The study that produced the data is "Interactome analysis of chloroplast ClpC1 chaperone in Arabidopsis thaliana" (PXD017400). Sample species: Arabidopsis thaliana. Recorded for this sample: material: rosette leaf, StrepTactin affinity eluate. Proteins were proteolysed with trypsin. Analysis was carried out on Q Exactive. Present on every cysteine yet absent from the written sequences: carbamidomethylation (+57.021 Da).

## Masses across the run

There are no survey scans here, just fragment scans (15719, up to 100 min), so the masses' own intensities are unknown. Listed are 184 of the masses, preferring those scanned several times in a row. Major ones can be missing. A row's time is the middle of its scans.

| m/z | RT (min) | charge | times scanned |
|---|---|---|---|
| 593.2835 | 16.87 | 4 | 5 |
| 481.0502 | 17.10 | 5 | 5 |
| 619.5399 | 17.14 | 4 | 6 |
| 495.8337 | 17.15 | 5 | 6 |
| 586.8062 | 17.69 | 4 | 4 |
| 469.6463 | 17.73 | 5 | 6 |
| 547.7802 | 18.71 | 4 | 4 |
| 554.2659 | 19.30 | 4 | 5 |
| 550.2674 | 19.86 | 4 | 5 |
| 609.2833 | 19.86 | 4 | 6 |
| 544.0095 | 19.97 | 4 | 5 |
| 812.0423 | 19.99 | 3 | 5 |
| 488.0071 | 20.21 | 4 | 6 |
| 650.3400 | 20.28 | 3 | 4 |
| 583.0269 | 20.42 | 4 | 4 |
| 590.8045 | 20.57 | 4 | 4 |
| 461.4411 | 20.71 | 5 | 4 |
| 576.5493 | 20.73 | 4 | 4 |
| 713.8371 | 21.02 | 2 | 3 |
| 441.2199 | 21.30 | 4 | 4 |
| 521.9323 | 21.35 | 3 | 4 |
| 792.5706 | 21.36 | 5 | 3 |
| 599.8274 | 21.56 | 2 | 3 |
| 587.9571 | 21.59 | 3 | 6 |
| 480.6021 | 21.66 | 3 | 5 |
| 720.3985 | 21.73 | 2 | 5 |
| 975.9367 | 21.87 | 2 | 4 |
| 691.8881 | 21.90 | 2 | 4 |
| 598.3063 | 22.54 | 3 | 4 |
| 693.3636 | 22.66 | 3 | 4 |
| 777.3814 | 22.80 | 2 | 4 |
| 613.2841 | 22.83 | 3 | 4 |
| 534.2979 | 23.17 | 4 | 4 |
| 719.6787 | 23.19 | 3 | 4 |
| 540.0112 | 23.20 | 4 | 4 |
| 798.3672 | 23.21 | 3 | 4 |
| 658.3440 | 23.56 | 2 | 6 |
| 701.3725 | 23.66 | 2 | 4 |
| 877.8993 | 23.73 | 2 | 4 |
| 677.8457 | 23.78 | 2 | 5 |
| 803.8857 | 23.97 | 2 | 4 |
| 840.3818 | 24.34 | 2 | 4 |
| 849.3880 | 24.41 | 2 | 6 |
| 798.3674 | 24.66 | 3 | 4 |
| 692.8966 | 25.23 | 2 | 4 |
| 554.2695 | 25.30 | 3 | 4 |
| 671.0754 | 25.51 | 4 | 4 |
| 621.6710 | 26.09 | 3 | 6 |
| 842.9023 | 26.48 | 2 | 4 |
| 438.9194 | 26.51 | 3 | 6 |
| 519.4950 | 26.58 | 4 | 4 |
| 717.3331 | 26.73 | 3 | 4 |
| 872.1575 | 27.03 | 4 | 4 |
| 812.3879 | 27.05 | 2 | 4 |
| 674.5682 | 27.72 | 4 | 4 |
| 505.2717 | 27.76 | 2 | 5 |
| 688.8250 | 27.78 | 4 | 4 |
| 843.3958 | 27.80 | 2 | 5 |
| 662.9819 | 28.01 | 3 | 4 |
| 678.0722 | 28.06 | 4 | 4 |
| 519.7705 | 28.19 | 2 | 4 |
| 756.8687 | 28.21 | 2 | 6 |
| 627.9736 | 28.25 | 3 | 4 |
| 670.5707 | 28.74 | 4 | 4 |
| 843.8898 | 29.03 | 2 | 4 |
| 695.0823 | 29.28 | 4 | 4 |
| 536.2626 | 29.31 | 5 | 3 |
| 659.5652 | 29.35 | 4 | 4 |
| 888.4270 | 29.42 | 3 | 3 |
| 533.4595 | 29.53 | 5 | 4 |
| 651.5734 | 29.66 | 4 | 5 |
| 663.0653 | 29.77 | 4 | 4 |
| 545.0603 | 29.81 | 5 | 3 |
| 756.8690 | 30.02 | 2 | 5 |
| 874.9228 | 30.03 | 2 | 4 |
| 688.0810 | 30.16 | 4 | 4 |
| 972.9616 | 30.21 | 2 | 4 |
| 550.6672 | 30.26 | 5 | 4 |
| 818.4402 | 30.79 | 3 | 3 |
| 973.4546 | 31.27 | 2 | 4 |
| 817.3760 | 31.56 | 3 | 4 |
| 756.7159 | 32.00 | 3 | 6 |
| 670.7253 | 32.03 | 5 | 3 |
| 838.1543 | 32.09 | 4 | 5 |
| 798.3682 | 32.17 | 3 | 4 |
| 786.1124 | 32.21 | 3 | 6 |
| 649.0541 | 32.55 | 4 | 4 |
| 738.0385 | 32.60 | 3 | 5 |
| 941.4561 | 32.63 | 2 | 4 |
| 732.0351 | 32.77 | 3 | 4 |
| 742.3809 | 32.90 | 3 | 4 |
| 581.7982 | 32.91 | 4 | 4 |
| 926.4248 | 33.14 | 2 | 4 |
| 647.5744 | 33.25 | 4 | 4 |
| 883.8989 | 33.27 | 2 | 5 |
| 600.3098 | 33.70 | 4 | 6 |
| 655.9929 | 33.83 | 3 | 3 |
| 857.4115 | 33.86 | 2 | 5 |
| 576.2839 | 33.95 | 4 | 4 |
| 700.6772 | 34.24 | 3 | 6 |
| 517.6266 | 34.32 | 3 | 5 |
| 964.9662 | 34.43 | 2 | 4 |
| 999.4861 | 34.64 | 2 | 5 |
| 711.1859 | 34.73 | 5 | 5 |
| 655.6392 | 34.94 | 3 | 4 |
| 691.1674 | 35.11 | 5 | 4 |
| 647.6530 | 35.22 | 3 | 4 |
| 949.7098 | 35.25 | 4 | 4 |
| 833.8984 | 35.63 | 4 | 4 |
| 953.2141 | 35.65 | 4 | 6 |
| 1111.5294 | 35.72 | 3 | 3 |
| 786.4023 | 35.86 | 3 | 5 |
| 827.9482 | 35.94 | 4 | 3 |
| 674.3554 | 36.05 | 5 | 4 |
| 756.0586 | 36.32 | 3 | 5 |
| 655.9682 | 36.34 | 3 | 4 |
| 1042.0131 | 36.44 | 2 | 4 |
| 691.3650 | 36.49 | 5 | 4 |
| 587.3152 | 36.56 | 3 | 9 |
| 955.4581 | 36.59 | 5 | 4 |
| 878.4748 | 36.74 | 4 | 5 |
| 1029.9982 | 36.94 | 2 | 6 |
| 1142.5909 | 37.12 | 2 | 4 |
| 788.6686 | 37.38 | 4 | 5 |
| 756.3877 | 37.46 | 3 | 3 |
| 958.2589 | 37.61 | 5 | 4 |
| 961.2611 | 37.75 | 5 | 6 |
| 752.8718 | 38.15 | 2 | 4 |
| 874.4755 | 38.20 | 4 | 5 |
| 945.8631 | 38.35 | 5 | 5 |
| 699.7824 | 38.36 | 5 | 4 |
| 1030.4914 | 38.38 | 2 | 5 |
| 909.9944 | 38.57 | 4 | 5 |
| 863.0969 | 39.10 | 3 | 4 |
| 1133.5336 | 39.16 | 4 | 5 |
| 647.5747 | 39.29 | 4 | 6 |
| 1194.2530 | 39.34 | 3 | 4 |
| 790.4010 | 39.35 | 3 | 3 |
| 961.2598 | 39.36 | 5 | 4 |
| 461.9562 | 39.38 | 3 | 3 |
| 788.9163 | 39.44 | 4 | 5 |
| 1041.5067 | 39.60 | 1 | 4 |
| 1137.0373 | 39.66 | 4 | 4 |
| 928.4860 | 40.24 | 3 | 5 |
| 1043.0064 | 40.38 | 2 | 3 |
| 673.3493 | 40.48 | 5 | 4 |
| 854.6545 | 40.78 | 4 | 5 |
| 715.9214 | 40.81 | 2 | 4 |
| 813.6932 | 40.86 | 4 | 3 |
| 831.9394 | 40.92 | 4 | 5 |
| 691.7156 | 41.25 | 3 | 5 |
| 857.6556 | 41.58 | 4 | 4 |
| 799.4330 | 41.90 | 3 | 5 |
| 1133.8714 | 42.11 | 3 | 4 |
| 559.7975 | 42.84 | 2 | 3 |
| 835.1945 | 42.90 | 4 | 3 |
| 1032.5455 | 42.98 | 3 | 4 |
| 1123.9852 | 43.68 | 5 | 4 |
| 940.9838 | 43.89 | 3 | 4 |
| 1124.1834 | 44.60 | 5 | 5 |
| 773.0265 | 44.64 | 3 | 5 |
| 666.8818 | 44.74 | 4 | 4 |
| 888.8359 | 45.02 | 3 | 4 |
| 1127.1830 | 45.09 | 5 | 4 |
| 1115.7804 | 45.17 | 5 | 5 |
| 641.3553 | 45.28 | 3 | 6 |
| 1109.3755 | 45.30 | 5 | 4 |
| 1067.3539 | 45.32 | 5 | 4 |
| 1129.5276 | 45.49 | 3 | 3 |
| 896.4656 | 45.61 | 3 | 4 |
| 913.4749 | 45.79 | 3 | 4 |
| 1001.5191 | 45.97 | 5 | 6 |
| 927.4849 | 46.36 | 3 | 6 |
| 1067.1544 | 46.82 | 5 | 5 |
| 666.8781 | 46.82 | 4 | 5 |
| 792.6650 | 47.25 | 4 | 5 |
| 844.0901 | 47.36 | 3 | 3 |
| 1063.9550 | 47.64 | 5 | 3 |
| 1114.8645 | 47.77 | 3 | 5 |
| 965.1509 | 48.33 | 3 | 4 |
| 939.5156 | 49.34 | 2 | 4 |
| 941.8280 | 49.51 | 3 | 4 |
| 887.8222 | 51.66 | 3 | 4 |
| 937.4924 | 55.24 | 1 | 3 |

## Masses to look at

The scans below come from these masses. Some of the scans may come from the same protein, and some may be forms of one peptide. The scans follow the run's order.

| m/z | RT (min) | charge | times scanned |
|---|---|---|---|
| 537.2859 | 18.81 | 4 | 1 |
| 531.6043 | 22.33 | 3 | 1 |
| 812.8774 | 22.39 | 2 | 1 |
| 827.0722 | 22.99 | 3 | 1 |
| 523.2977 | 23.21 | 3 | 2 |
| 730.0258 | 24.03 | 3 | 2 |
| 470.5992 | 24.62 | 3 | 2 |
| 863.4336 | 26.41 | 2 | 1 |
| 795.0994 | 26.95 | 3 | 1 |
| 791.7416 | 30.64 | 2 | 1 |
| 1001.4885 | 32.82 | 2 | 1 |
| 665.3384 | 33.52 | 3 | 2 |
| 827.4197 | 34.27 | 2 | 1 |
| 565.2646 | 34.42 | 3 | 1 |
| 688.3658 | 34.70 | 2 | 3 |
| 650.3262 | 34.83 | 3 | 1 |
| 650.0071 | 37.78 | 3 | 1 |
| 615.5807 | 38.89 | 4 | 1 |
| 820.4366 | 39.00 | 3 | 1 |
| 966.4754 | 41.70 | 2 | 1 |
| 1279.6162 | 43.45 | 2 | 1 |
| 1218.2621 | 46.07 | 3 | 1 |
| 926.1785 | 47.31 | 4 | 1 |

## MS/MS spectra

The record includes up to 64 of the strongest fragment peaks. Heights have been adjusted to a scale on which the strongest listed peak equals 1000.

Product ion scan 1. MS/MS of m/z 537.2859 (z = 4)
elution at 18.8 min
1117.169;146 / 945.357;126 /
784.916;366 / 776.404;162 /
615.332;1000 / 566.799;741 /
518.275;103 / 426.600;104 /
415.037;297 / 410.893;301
Possible peptides:
- SSFQKPLEPPNNNAPPRPR - possible
Fragment assignments:
ion	m/z
y9 2+	518.28
y10 2+	566.80
y11 2+	615.33
y14-NH3 2+	776.40
y14 2+	784.92

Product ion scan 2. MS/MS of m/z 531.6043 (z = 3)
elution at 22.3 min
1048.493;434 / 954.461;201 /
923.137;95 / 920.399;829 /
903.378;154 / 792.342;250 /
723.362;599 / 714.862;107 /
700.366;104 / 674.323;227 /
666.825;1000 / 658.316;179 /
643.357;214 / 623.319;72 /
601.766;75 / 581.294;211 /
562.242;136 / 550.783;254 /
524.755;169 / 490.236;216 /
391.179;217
Possible peptides:
- FLGNLKQETEEER - confident
Fragment assignments:
ion	m/z
y8 2+	524.76
y4	562.24
y9 2+	581.29
y11-NH3 2+	658.32
y11 2+	666.83
y12-NH3 2+	714.86
y12 2+	723.36
y6	792.34
y7-NH3	903.38
y7	920.40
y8	1048.49

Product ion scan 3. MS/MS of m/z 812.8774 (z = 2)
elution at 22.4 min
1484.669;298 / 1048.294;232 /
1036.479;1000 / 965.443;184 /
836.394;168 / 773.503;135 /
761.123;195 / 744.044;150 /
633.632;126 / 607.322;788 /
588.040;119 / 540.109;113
Possible peptides:
- SAETSIAENDPAYTR - probable
Fragment assignments:
ion	m/z
y5	607.32
y7	836.39
y8	965.44
y9	1036.48

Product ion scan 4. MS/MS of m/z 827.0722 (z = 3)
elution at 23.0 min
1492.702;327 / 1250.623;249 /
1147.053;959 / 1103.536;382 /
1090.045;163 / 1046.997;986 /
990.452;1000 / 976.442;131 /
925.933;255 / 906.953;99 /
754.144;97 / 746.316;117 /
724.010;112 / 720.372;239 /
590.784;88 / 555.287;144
Possible peptides:
- GKPGQSPGPVSEENQKDDEILSPA - probable
Fragment assignments:
ion	m/z
b6	555.29
b18 2+	925.93
b19 2+	990.45
b20 2+	1047.00
b21 2+	1103.54
b22 2+	1147.05
b15	1492.70

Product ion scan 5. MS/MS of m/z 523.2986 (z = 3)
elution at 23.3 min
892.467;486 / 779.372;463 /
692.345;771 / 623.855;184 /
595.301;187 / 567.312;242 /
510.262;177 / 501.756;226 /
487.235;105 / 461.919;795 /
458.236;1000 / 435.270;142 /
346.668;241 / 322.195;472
Possible peptides:
- LAHLLQLSPHPEGR - confident
Fragment assignments:
ion	m/z
b4	435.27
y4	458.24
y12 3+	461.92
y9-H2O 2+	501.76
y10 2+	567.31
y5	595.30
y11 2+	623.86
y6	692.35
y7	779.37
y8	892.47

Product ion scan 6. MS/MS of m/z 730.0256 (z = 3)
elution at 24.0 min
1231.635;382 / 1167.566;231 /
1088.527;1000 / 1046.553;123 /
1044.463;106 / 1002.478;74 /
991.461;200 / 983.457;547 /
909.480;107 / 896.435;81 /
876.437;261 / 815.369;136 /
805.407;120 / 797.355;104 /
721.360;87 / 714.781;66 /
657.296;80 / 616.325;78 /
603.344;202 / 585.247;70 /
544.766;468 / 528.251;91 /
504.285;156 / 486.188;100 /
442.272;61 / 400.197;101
Possible peptides:
- VYHQEASVSVPDASDVGVNSK - confident
Fragment assignments:
ion	m/z
b3	400.20
y5	504.29
b4	528.25
y11 2+	544.77
int PDASDV	585.25
y6	603.34
b5	657.30
b7-H2O	797.36
y8	805.41
b7	815.37
y9	876.44
b8-H2O	896.44
b9-H2O	983.46
y10	991.46
y11	1088.53

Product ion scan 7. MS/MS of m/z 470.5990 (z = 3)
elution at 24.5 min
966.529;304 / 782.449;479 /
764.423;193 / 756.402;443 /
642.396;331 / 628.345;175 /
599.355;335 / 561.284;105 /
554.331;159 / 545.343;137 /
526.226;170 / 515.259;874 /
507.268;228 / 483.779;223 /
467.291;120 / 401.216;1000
Possible peptides:
- DLSKPIGALNPER - probable
Fragment assignments:
ion	m/z
y3	401.22
y9 2+	483.78
y4	515.26
y5	628.35
y7	756.40
b8-H2O	764.42
b8	782.45
y9	966.53

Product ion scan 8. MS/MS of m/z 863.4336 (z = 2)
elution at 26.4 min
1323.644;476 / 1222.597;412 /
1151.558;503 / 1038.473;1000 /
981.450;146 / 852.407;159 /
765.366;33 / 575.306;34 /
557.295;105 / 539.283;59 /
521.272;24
Possible peptides:
- TSTLTAIGESSEISSSR - probable
Fragment assignments:
ion	m/z
b6-H2O	557.30
b6	575.31
y8	852.41
y9	981.45
y10	1038.47
y11	1151.56
y12	1222.60
y13	1323.64

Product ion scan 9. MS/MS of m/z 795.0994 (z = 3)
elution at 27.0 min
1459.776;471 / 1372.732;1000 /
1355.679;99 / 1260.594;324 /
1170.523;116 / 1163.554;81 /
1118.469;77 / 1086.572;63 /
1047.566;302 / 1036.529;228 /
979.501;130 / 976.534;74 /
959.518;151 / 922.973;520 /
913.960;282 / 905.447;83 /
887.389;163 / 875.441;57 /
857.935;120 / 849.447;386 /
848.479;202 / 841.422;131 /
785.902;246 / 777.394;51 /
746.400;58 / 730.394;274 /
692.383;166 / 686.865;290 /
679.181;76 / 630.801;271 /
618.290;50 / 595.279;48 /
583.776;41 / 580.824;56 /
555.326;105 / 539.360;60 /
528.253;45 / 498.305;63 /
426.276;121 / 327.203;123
Possible peptides:
- VLVNIEQQSPDIAQGVHGHLTK - confident
Fragment assignments:
ion	m/z
int LVN	327.20
b4	426.28
y4	498.31
b5	539.36
y5	555.33
y11 2+	580.82
y13 2+	686.87
y6	692.38
y14 2+	730.39
y15-NH3 2+	785.90
y8	848.48
y16-H2O 2+	849.45
y17-H2O 2+	913.96
y17 2+	922.97
y9-NH3	959.52
y9	976.53
y18 2+	979.50
y19 2+	1036.53
y10	1047.57
y13	1372.73
y14	1459.78

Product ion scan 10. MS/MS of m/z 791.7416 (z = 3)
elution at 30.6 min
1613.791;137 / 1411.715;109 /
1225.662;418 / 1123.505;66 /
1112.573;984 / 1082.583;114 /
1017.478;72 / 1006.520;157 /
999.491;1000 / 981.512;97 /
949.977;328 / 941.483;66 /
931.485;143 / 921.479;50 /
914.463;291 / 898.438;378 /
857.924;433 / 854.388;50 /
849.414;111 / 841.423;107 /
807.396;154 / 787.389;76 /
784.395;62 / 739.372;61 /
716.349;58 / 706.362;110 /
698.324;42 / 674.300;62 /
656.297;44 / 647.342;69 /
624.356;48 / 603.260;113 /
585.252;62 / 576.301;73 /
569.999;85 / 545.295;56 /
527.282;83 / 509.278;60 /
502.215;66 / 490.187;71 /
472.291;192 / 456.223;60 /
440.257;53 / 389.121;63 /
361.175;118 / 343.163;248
Possible peptides:
- SSSVIAITSDGEIITGGHADNSIK as its M+1 isotope - confident
Fragment assignments:
ion	m/z
b4-H2O	343.16
b4	361.18
b6-H2O	527.28
b6	545.30
y5	576.30
y6	647.34
y14 2+	706.36
y7	784.40
y16 2+	807.40
y8	841.42
y17-NH3 2+	849.41
y17 2+	857.92
y9	898.44
y18 2+	914.46
y19 2+	949.98
y10	999.49
y20 2+	1006.52
y11	1112.57
y12	1225.66
y14	1411.72
y16	1613.79

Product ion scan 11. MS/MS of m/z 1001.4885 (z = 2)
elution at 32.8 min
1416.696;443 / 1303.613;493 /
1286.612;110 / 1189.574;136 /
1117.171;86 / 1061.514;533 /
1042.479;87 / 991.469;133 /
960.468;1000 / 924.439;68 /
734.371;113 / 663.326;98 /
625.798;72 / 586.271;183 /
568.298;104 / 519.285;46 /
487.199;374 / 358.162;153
Possible peptides:
- DLEEVLNQTPEAGSSVGEK - confident
Fragment assignments:
ion	m/z
b3	358.16
b4	487.20
y5	519.29
b5	586.27
y7	663.33
y8	734.37
b8-NH3	924.44
y10	960.47
y11	1061.51
y12	1189.57
y13	1303.61
y14	1416.70

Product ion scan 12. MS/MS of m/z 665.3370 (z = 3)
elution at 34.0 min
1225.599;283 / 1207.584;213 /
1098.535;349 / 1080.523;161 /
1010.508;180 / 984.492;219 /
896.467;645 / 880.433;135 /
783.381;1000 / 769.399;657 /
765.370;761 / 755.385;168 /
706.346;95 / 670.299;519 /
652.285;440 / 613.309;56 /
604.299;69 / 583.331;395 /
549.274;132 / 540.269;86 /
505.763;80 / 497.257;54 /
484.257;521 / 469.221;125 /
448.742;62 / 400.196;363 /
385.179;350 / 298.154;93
Possible peptides:
- FSQM(ox)ALSVFAFPSYINR - unlikely
Fragment assignments:
ion	m/z
y7 2+	448.74
y8 2+	484.26
y9-NH3 2+	549.27
b8	880.43
y7	896.47
b10-H2O	1080.52
b10	1098.54

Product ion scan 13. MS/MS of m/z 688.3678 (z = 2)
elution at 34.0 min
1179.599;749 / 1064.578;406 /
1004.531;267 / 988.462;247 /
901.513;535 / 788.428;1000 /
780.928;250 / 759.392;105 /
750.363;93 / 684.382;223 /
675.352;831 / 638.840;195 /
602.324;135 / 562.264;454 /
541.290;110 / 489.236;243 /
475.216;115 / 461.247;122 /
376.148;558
Possible peptides:
- VPDYLLLTNN(deam)GR - likely
- VPDYLLLTN(deam)NGR - unlikely
Fragment assignments under the best match:
ion	m/z
b4	475.22
int PDYL	489.24
y5	562.26
int PDYLL	602.32
y11 2+	638.84
y6	675.35
y7	788.43
y8	901.51
y9	1064.58
y10	1179.60

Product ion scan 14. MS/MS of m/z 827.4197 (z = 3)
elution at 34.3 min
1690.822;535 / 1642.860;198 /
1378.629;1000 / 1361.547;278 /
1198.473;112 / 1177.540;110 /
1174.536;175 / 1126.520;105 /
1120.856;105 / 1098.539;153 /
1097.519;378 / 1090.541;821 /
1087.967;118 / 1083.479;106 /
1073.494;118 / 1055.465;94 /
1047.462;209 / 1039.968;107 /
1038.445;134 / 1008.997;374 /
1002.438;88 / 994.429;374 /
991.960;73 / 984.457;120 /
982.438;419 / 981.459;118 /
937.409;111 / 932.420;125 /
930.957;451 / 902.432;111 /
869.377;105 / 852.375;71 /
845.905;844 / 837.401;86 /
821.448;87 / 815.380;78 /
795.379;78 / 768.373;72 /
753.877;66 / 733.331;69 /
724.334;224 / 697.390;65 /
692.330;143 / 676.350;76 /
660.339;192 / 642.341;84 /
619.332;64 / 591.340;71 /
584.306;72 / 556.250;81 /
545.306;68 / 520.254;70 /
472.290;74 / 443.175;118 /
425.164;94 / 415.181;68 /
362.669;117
Possible peptides:
- LWYGVGLPSKPSSLGGGGSGSDSWK as its M+1 isotope - probable
Fragment assignments:
ion	m/z
b4	520.25
int PSKPSS	584.31
b5	619.33
b6	676.35
y16 2+	753.88
y18-NH3 2+	837.40
y18 2+	845.91
y19 2+	902.43
y20 2+	930.96
y10	937.41
y11	994.43
y22 2+	1009.00
y23 2+	1090.54
y13-NH3	1177.54
y15	1378.63
y18	1690.82

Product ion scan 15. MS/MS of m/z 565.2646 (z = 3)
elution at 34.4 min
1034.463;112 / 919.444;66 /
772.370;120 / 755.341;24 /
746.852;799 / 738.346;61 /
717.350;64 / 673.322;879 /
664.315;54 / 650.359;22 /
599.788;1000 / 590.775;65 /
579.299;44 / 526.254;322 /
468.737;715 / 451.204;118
Possible peptides:
- SNFFFDFGNTEGRR - probable
Fragment assignments:
ion	m/z
y8 2+	468.74
y9 2+	526.25
y10-H2O 2+	590.78
y10 2+	599.79
y11-H2O 2+	664.32
y11 2+	673.32
y12-NH3 2+	738.35
y12 2+	746.85
y7-NH3	772.37
y8-NH3	919.44
y9-NH3	1034.46

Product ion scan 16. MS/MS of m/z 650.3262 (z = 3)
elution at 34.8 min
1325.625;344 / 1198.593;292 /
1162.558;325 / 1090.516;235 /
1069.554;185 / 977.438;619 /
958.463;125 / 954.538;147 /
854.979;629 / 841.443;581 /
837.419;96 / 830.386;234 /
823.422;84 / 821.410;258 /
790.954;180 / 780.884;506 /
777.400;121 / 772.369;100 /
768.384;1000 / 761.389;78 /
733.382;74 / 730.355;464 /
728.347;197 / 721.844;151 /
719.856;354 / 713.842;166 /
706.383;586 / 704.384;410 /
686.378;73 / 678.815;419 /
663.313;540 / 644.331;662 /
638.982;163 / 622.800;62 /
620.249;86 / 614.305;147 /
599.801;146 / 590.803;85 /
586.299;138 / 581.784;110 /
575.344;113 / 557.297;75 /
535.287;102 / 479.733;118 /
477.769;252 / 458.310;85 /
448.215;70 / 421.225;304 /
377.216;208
Possible peptides:
- QFLTNFEDIHEVVTEK - probable
Fragment assignments:
ion	m/z
y7 2+	421.23
y8 2+	477.77
y9 2+	535.29
y5	575.34
b5-H2O	586.30
y10-H2O 2+	590.80
y10 2+	599.80
b10-H2O 2+	614.31
precursor-H2O 3+	644.33
b11-H2O 2+	678.82
y6-H2O	686.38
y6	704.38
y12-NH3 2+	721.84
b12-H2O 2+	728.35
y12 2+	730.36
y13-NH3 2+	772.37
y13 2+	780.88
y7-H2O	823.42
b14 2+	837.42
y7	841.44
y8	954.54
b8-H2O	977.44
y9	1069.55
b9-H2O	1090.52
y10	1198.59

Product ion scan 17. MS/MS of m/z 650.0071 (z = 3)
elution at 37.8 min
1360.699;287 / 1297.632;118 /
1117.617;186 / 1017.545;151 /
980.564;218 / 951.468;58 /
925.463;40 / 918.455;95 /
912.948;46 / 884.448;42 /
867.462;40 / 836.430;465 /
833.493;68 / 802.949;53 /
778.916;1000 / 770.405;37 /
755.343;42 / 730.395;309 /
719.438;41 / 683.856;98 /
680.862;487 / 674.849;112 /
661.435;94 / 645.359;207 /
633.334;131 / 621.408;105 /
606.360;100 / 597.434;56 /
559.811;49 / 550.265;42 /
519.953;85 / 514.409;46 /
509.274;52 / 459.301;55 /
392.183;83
Possible peptides:
- LYDPVGGEHFNIFAAGLK - confident
Fragment assignments:
ion	m/z
b3	392.18
y5	459.30
y6	606.36
y13 2+	680.86
y7	719.44
y14 2+	730.40
y15-NH3 2+	770.41
y15 2+	778.92
y8	833.49
y16 2+	836.43
y9	980.56
y10	1117.62
y13	1360.70

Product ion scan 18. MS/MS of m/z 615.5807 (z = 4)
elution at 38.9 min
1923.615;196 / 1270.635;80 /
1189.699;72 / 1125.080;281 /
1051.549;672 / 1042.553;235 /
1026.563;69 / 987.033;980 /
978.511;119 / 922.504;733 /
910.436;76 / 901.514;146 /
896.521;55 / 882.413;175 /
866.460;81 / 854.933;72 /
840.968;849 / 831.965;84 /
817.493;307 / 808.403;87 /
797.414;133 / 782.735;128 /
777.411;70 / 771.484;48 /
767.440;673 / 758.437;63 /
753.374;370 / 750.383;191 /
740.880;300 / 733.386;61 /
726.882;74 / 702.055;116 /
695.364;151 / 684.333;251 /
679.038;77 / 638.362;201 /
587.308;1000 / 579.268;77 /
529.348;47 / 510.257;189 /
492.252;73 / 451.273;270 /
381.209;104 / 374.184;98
Possible peptides:
- LPFEEYFSTRPLLIDKESFK - confident
Fragment assignments:
ion	m/z
y3	381.21
y4-H2O	492.25
y4	510.26
y19 4+	587.31
y5	638.36
b11 2+	684.33
b12 2+	740.88
y18 3+	750.38
y6	753.37
y13-H2O 2+	758.44
y13 2+	767.44
y19 3+	782.74
b13 2+	797.41
y14-H2O 2+	831.97
y14 2+	840.97
y7	866.46
y15 2+	922.50
y16-NH3 2+	978.51
y16 2+	987.03
y17-H2O 2+	1042.55
y17 2+	1051.55
y18 2+	1125.08
y10	1189.70
b10	1270.64

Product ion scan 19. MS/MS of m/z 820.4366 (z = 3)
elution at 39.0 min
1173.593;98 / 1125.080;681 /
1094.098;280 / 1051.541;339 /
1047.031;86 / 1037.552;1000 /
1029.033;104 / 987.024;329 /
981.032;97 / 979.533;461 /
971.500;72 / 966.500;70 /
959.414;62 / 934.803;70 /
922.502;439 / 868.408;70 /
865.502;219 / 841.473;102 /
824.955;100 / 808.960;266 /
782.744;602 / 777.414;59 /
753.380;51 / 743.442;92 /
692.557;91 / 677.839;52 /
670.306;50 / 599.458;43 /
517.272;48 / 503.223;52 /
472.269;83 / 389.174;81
The same neutral mass as scan 18, at another charge and at about the same time. The peaks in common include that scan's y6, y15 2+, y16 2+, y17 2+, y18 2+ and y19 3+.
Possible peptides:
- LPFEEYFSTRPLLIDKESFK - probable
Fragment assignments:
ion	m/z
y6	753.38
y19 3+	782.74
y15 2+	922.50
y8	979.53
y16 2+	987.02
y17 2+	1051.54
y18 2+	1125.08
y19 2+	1173.59

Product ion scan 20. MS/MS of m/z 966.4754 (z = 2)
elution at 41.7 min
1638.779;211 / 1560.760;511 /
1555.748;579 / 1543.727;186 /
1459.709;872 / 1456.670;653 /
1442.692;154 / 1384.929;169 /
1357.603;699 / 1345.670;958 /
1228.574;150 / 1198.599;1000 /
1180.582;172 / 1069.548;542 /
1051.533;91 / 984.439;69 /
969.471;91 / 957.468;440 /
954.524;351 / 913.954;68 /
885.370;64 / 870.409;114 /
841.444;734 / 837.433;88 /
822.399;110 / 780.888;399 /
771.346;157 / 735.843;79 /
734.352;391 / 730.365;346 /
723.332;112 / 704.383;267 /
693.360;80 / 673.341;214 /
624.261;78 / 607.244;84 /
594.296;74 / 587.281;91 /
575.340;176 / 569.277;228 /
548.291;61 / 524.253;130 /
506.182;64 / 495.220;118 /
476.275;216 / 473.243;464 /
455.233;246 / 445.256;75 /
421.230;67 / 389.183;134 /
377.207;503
Against scan 16, the neutral mass is about 17.02 Da lighter. Recurring here: that scan's y5, y6, y7, y8, y9, y10, y12 2+ and y13 2+.
Possible peptides:
- (pyro)-QFLTNFEDIHEVVTEK - confident
Fragment assignments:
ion	m/z
y3	377.21
b4-H2O	455.23
b4	473.24
y4	476.28
int EDIH	495.22
b5-H2O	569.28
y5	575.34
b5	587.28
y11 2+	673.34
y6	704.38
y12 2+	730.37
b6	734.35
y13 2+	780.89
y14 2+	837.43
y7	841.44
y8	954.52
precursor-H2O 2+	957.47
y9-H2O	1051.53
y9	1069.55
y10-H2O	1180.58
y10	1198.60
b10	1228.57
y11	1345.67
b11	1357.60
y12-NH3	1442.69
b12	1456.67
y12	1459.71
y13-NH3	1543.73
b13	1555.75
y13	1560.76
b14-H2O	1638.78

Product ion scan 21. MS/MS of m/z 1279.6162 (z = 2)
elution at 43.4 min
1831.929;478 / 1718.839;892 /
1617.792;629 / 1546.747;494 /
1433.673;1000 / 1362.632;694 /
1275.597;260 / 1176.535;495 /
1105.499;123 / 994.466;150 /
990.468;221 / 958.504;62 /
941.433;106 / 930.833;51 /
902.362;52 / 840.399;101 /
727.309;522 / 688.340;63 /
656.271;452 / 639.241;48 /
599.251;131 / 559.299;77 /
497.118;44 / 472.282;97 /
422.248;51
Possible peptides:
- (pyro)-QMVQEGALTALASVADSSQEHFQK - confident
Fragment assignments:
ion	m/z
y3	422.25
y4	559.30
b5	599.25
b6-NH3	639.24
b6	656.27
y5	688.34
b7	727.31
b8	840.40
b9	941.43
y8	990.47
b10-H2O	994.47
y9	1105.50
y10	1176.54
y11	1275.60
y12	1362.63
y13	1433.67
y14	1546.75
y15	1617.79
y16	1718.84
y17	1831.93

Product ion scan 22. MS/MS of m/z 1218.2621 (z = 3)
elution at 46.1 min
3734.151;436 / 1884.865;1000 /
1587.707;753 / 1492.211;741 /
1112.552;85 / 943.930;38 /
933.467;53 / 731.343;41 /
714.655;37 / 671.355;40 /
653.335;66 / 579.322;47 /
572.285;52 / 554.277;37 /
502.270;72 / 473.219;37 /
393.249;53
Possible peptides:
- ANTWVVPPVVADSPSTFPSLPVEDETWGGDGGGVGR - possible
Fragment assignments:
ion	m/z
int VVPP	393.25
b4	473.22
y6	502.27
b5-H2O	554.28
b5	572.29
b6-H2O	653.34
b6	671.36
y9	731.34
y16	1587.71
y19	1884.87

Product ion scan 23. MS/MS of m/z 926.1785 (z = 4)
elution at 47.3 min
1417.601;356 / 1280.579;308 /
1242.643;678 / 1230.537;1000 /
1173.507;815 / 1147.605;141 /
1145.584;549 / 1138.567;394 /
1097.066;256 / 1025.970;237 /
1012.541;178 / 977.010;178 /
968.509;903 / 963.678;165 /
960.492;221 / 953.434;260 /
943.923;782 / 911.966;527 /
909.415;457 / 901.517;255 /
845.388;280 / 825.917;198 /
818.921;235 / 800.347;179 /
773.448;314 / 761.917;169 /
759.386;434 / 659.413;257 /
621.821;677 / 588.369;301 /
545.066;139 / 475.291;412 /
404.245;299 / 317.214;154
Possible peptides:
- DFTNEFFEHLHTVAESYYDNPDEQNALASLGK - probable
Fragment assignments:
ion	m/z
y3	317.21
y4	404.25
y5	475.29
y6	588.37
y12 2+	621.82
y7	659.41
y8	773.45
y9	901.52
b15 2+	909.42
b16-H2O 2+	943.92
y10-H2O	1012.54
y11	1145.58
b19 2+	1173.51
b20 2+	1230.54
y12	1242.64
b10	1280.58
b11	1417.60

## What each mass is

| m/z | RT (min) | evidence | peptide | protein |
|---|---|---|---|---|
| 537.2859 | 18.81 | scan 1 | SSFQKPLEPPNNNAPPRPR (uncertain) | BCHC2, if the peptide is right |
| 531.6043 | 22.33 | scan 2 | FLGNLKQETEEER | TPP2 |
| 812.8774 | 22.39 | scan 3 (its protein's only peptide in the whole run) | SAETSIAENDPAYTR | SWEETIE (rests on one peptide) |
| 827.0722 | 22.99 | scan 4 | GKPGQSPGPVSEENQKDDEILSPA | REC2 |
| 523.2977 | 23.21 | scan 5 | LAHLLQLSPHPEGR | Emb2734 (A0A178UQ41) |
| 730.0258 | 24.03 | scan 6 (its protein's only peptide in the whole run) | VYHQEASVSVPDASDVGVNSK | Transducin family protein / WD-40 repeat family protein (F4IJ68) (rests on one peptide) |
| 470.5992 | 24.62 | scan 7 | DLSKPIGALNPER | BCHC2 |
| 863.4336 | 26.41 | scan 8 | TSTLTAIGESSEISSSR | BCHC2 |
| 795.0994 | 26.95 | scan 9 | VLVNIEQQSPDIAQGVHGHLTK | METK4 (or a close relative) |
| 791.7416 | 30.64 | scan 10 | SSSVIAITSDGEIITGGHADNSIK as its M+1 isotope | BCHC2 |
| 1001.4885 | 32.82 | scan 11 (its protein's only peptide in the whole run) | DLEEVLNQTPEAGSSVGEK | MRF2 (rests on one peptide) |
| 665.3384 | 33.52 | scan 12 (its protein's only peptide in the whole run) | FSQM(ox)ALSVFAFPSYINR (only a guess) | DXPS1, if the peptide is right (rests on one peptide) |
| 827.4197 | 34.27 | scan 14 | LWYGVGLPSKPSSLGGGGSGSDSWK as its M+1 isotope | BCHC2 |
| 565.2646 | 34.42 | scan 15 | SNFFFDFGNTEGRR | BCHC2 (or a close relative) |
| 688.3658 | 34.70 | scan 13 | VPDYLLLTNN(deam)GR (site uncertain) | TPP2 |
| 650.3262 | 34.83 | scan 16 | QFLTNFEDIHEVVTEK | RPP5 |
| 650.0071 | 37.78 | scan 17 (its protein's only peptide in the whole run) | LYDPVGGEHFNIFAAGLK | SS2 (rests on one peptide) |
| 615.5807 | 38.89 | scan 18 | LPFEEYFSTRPLLIDKESFK | RPP5 (or a close relative) |
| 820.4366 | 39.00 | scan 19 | LPFEEYFSTRPLLIDKESFK | RPP5 (or a close relative) |
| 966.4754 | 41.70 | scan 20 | (pyro)-QFLTNFEDIHEVVTEK | RPP5 |
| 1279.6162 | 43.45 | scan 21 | (pyro)-QMVQEGALTALASVADSSQEHFQK | Emb2734 (A0A178UQ41) |
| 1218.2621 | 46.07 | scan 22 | ANTWVVPPVVADSPSTFPSLPVEDETWGGDGGGVGR (uncertain) | REC2, if the peptide is right |
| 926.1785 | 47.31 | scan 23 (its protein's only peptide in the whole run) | DFTNEFFEHLHTVAESYYDNPDEQNALASLGK | Uncharacterized protein (A0A654EH73) (rests on one peptide) |

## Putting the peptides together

- Scans 2 and 13: 2 peptides of Tripeptidyl-peptidase 2 (TPP2, F4JVN6). These scans cover residues 701-712 and 1155-1167 of its 1380 residues.
- Scans 5 and 21: 2 peptides of Emb2734 (AXX17_At5g19740, A0A178UQ41). These scans cover residues 61-74 and 518-541 of its 1116 residues.
- Scans 7, 8, 10, 14 and 15: 5 peptides of BEACH domain-containing protein C2 (BCHC2, F4IG73). These scans cover residues 1464-1480, 1549-1573, 2240-2253, 2343-2355 and 2683-2706 of its 3001 residues. 1 of the peptides could also come from a close relative. Scan 1 may belong here too.
- Scans 16, 18, 19 and 20: 2 peptides of Disease resistance protein RPP5 (RPP5, F4JNB7). These scans cover residues 502-517 and 528-547 of its 1449 residues. 1 of the peptides could also come from a close relative.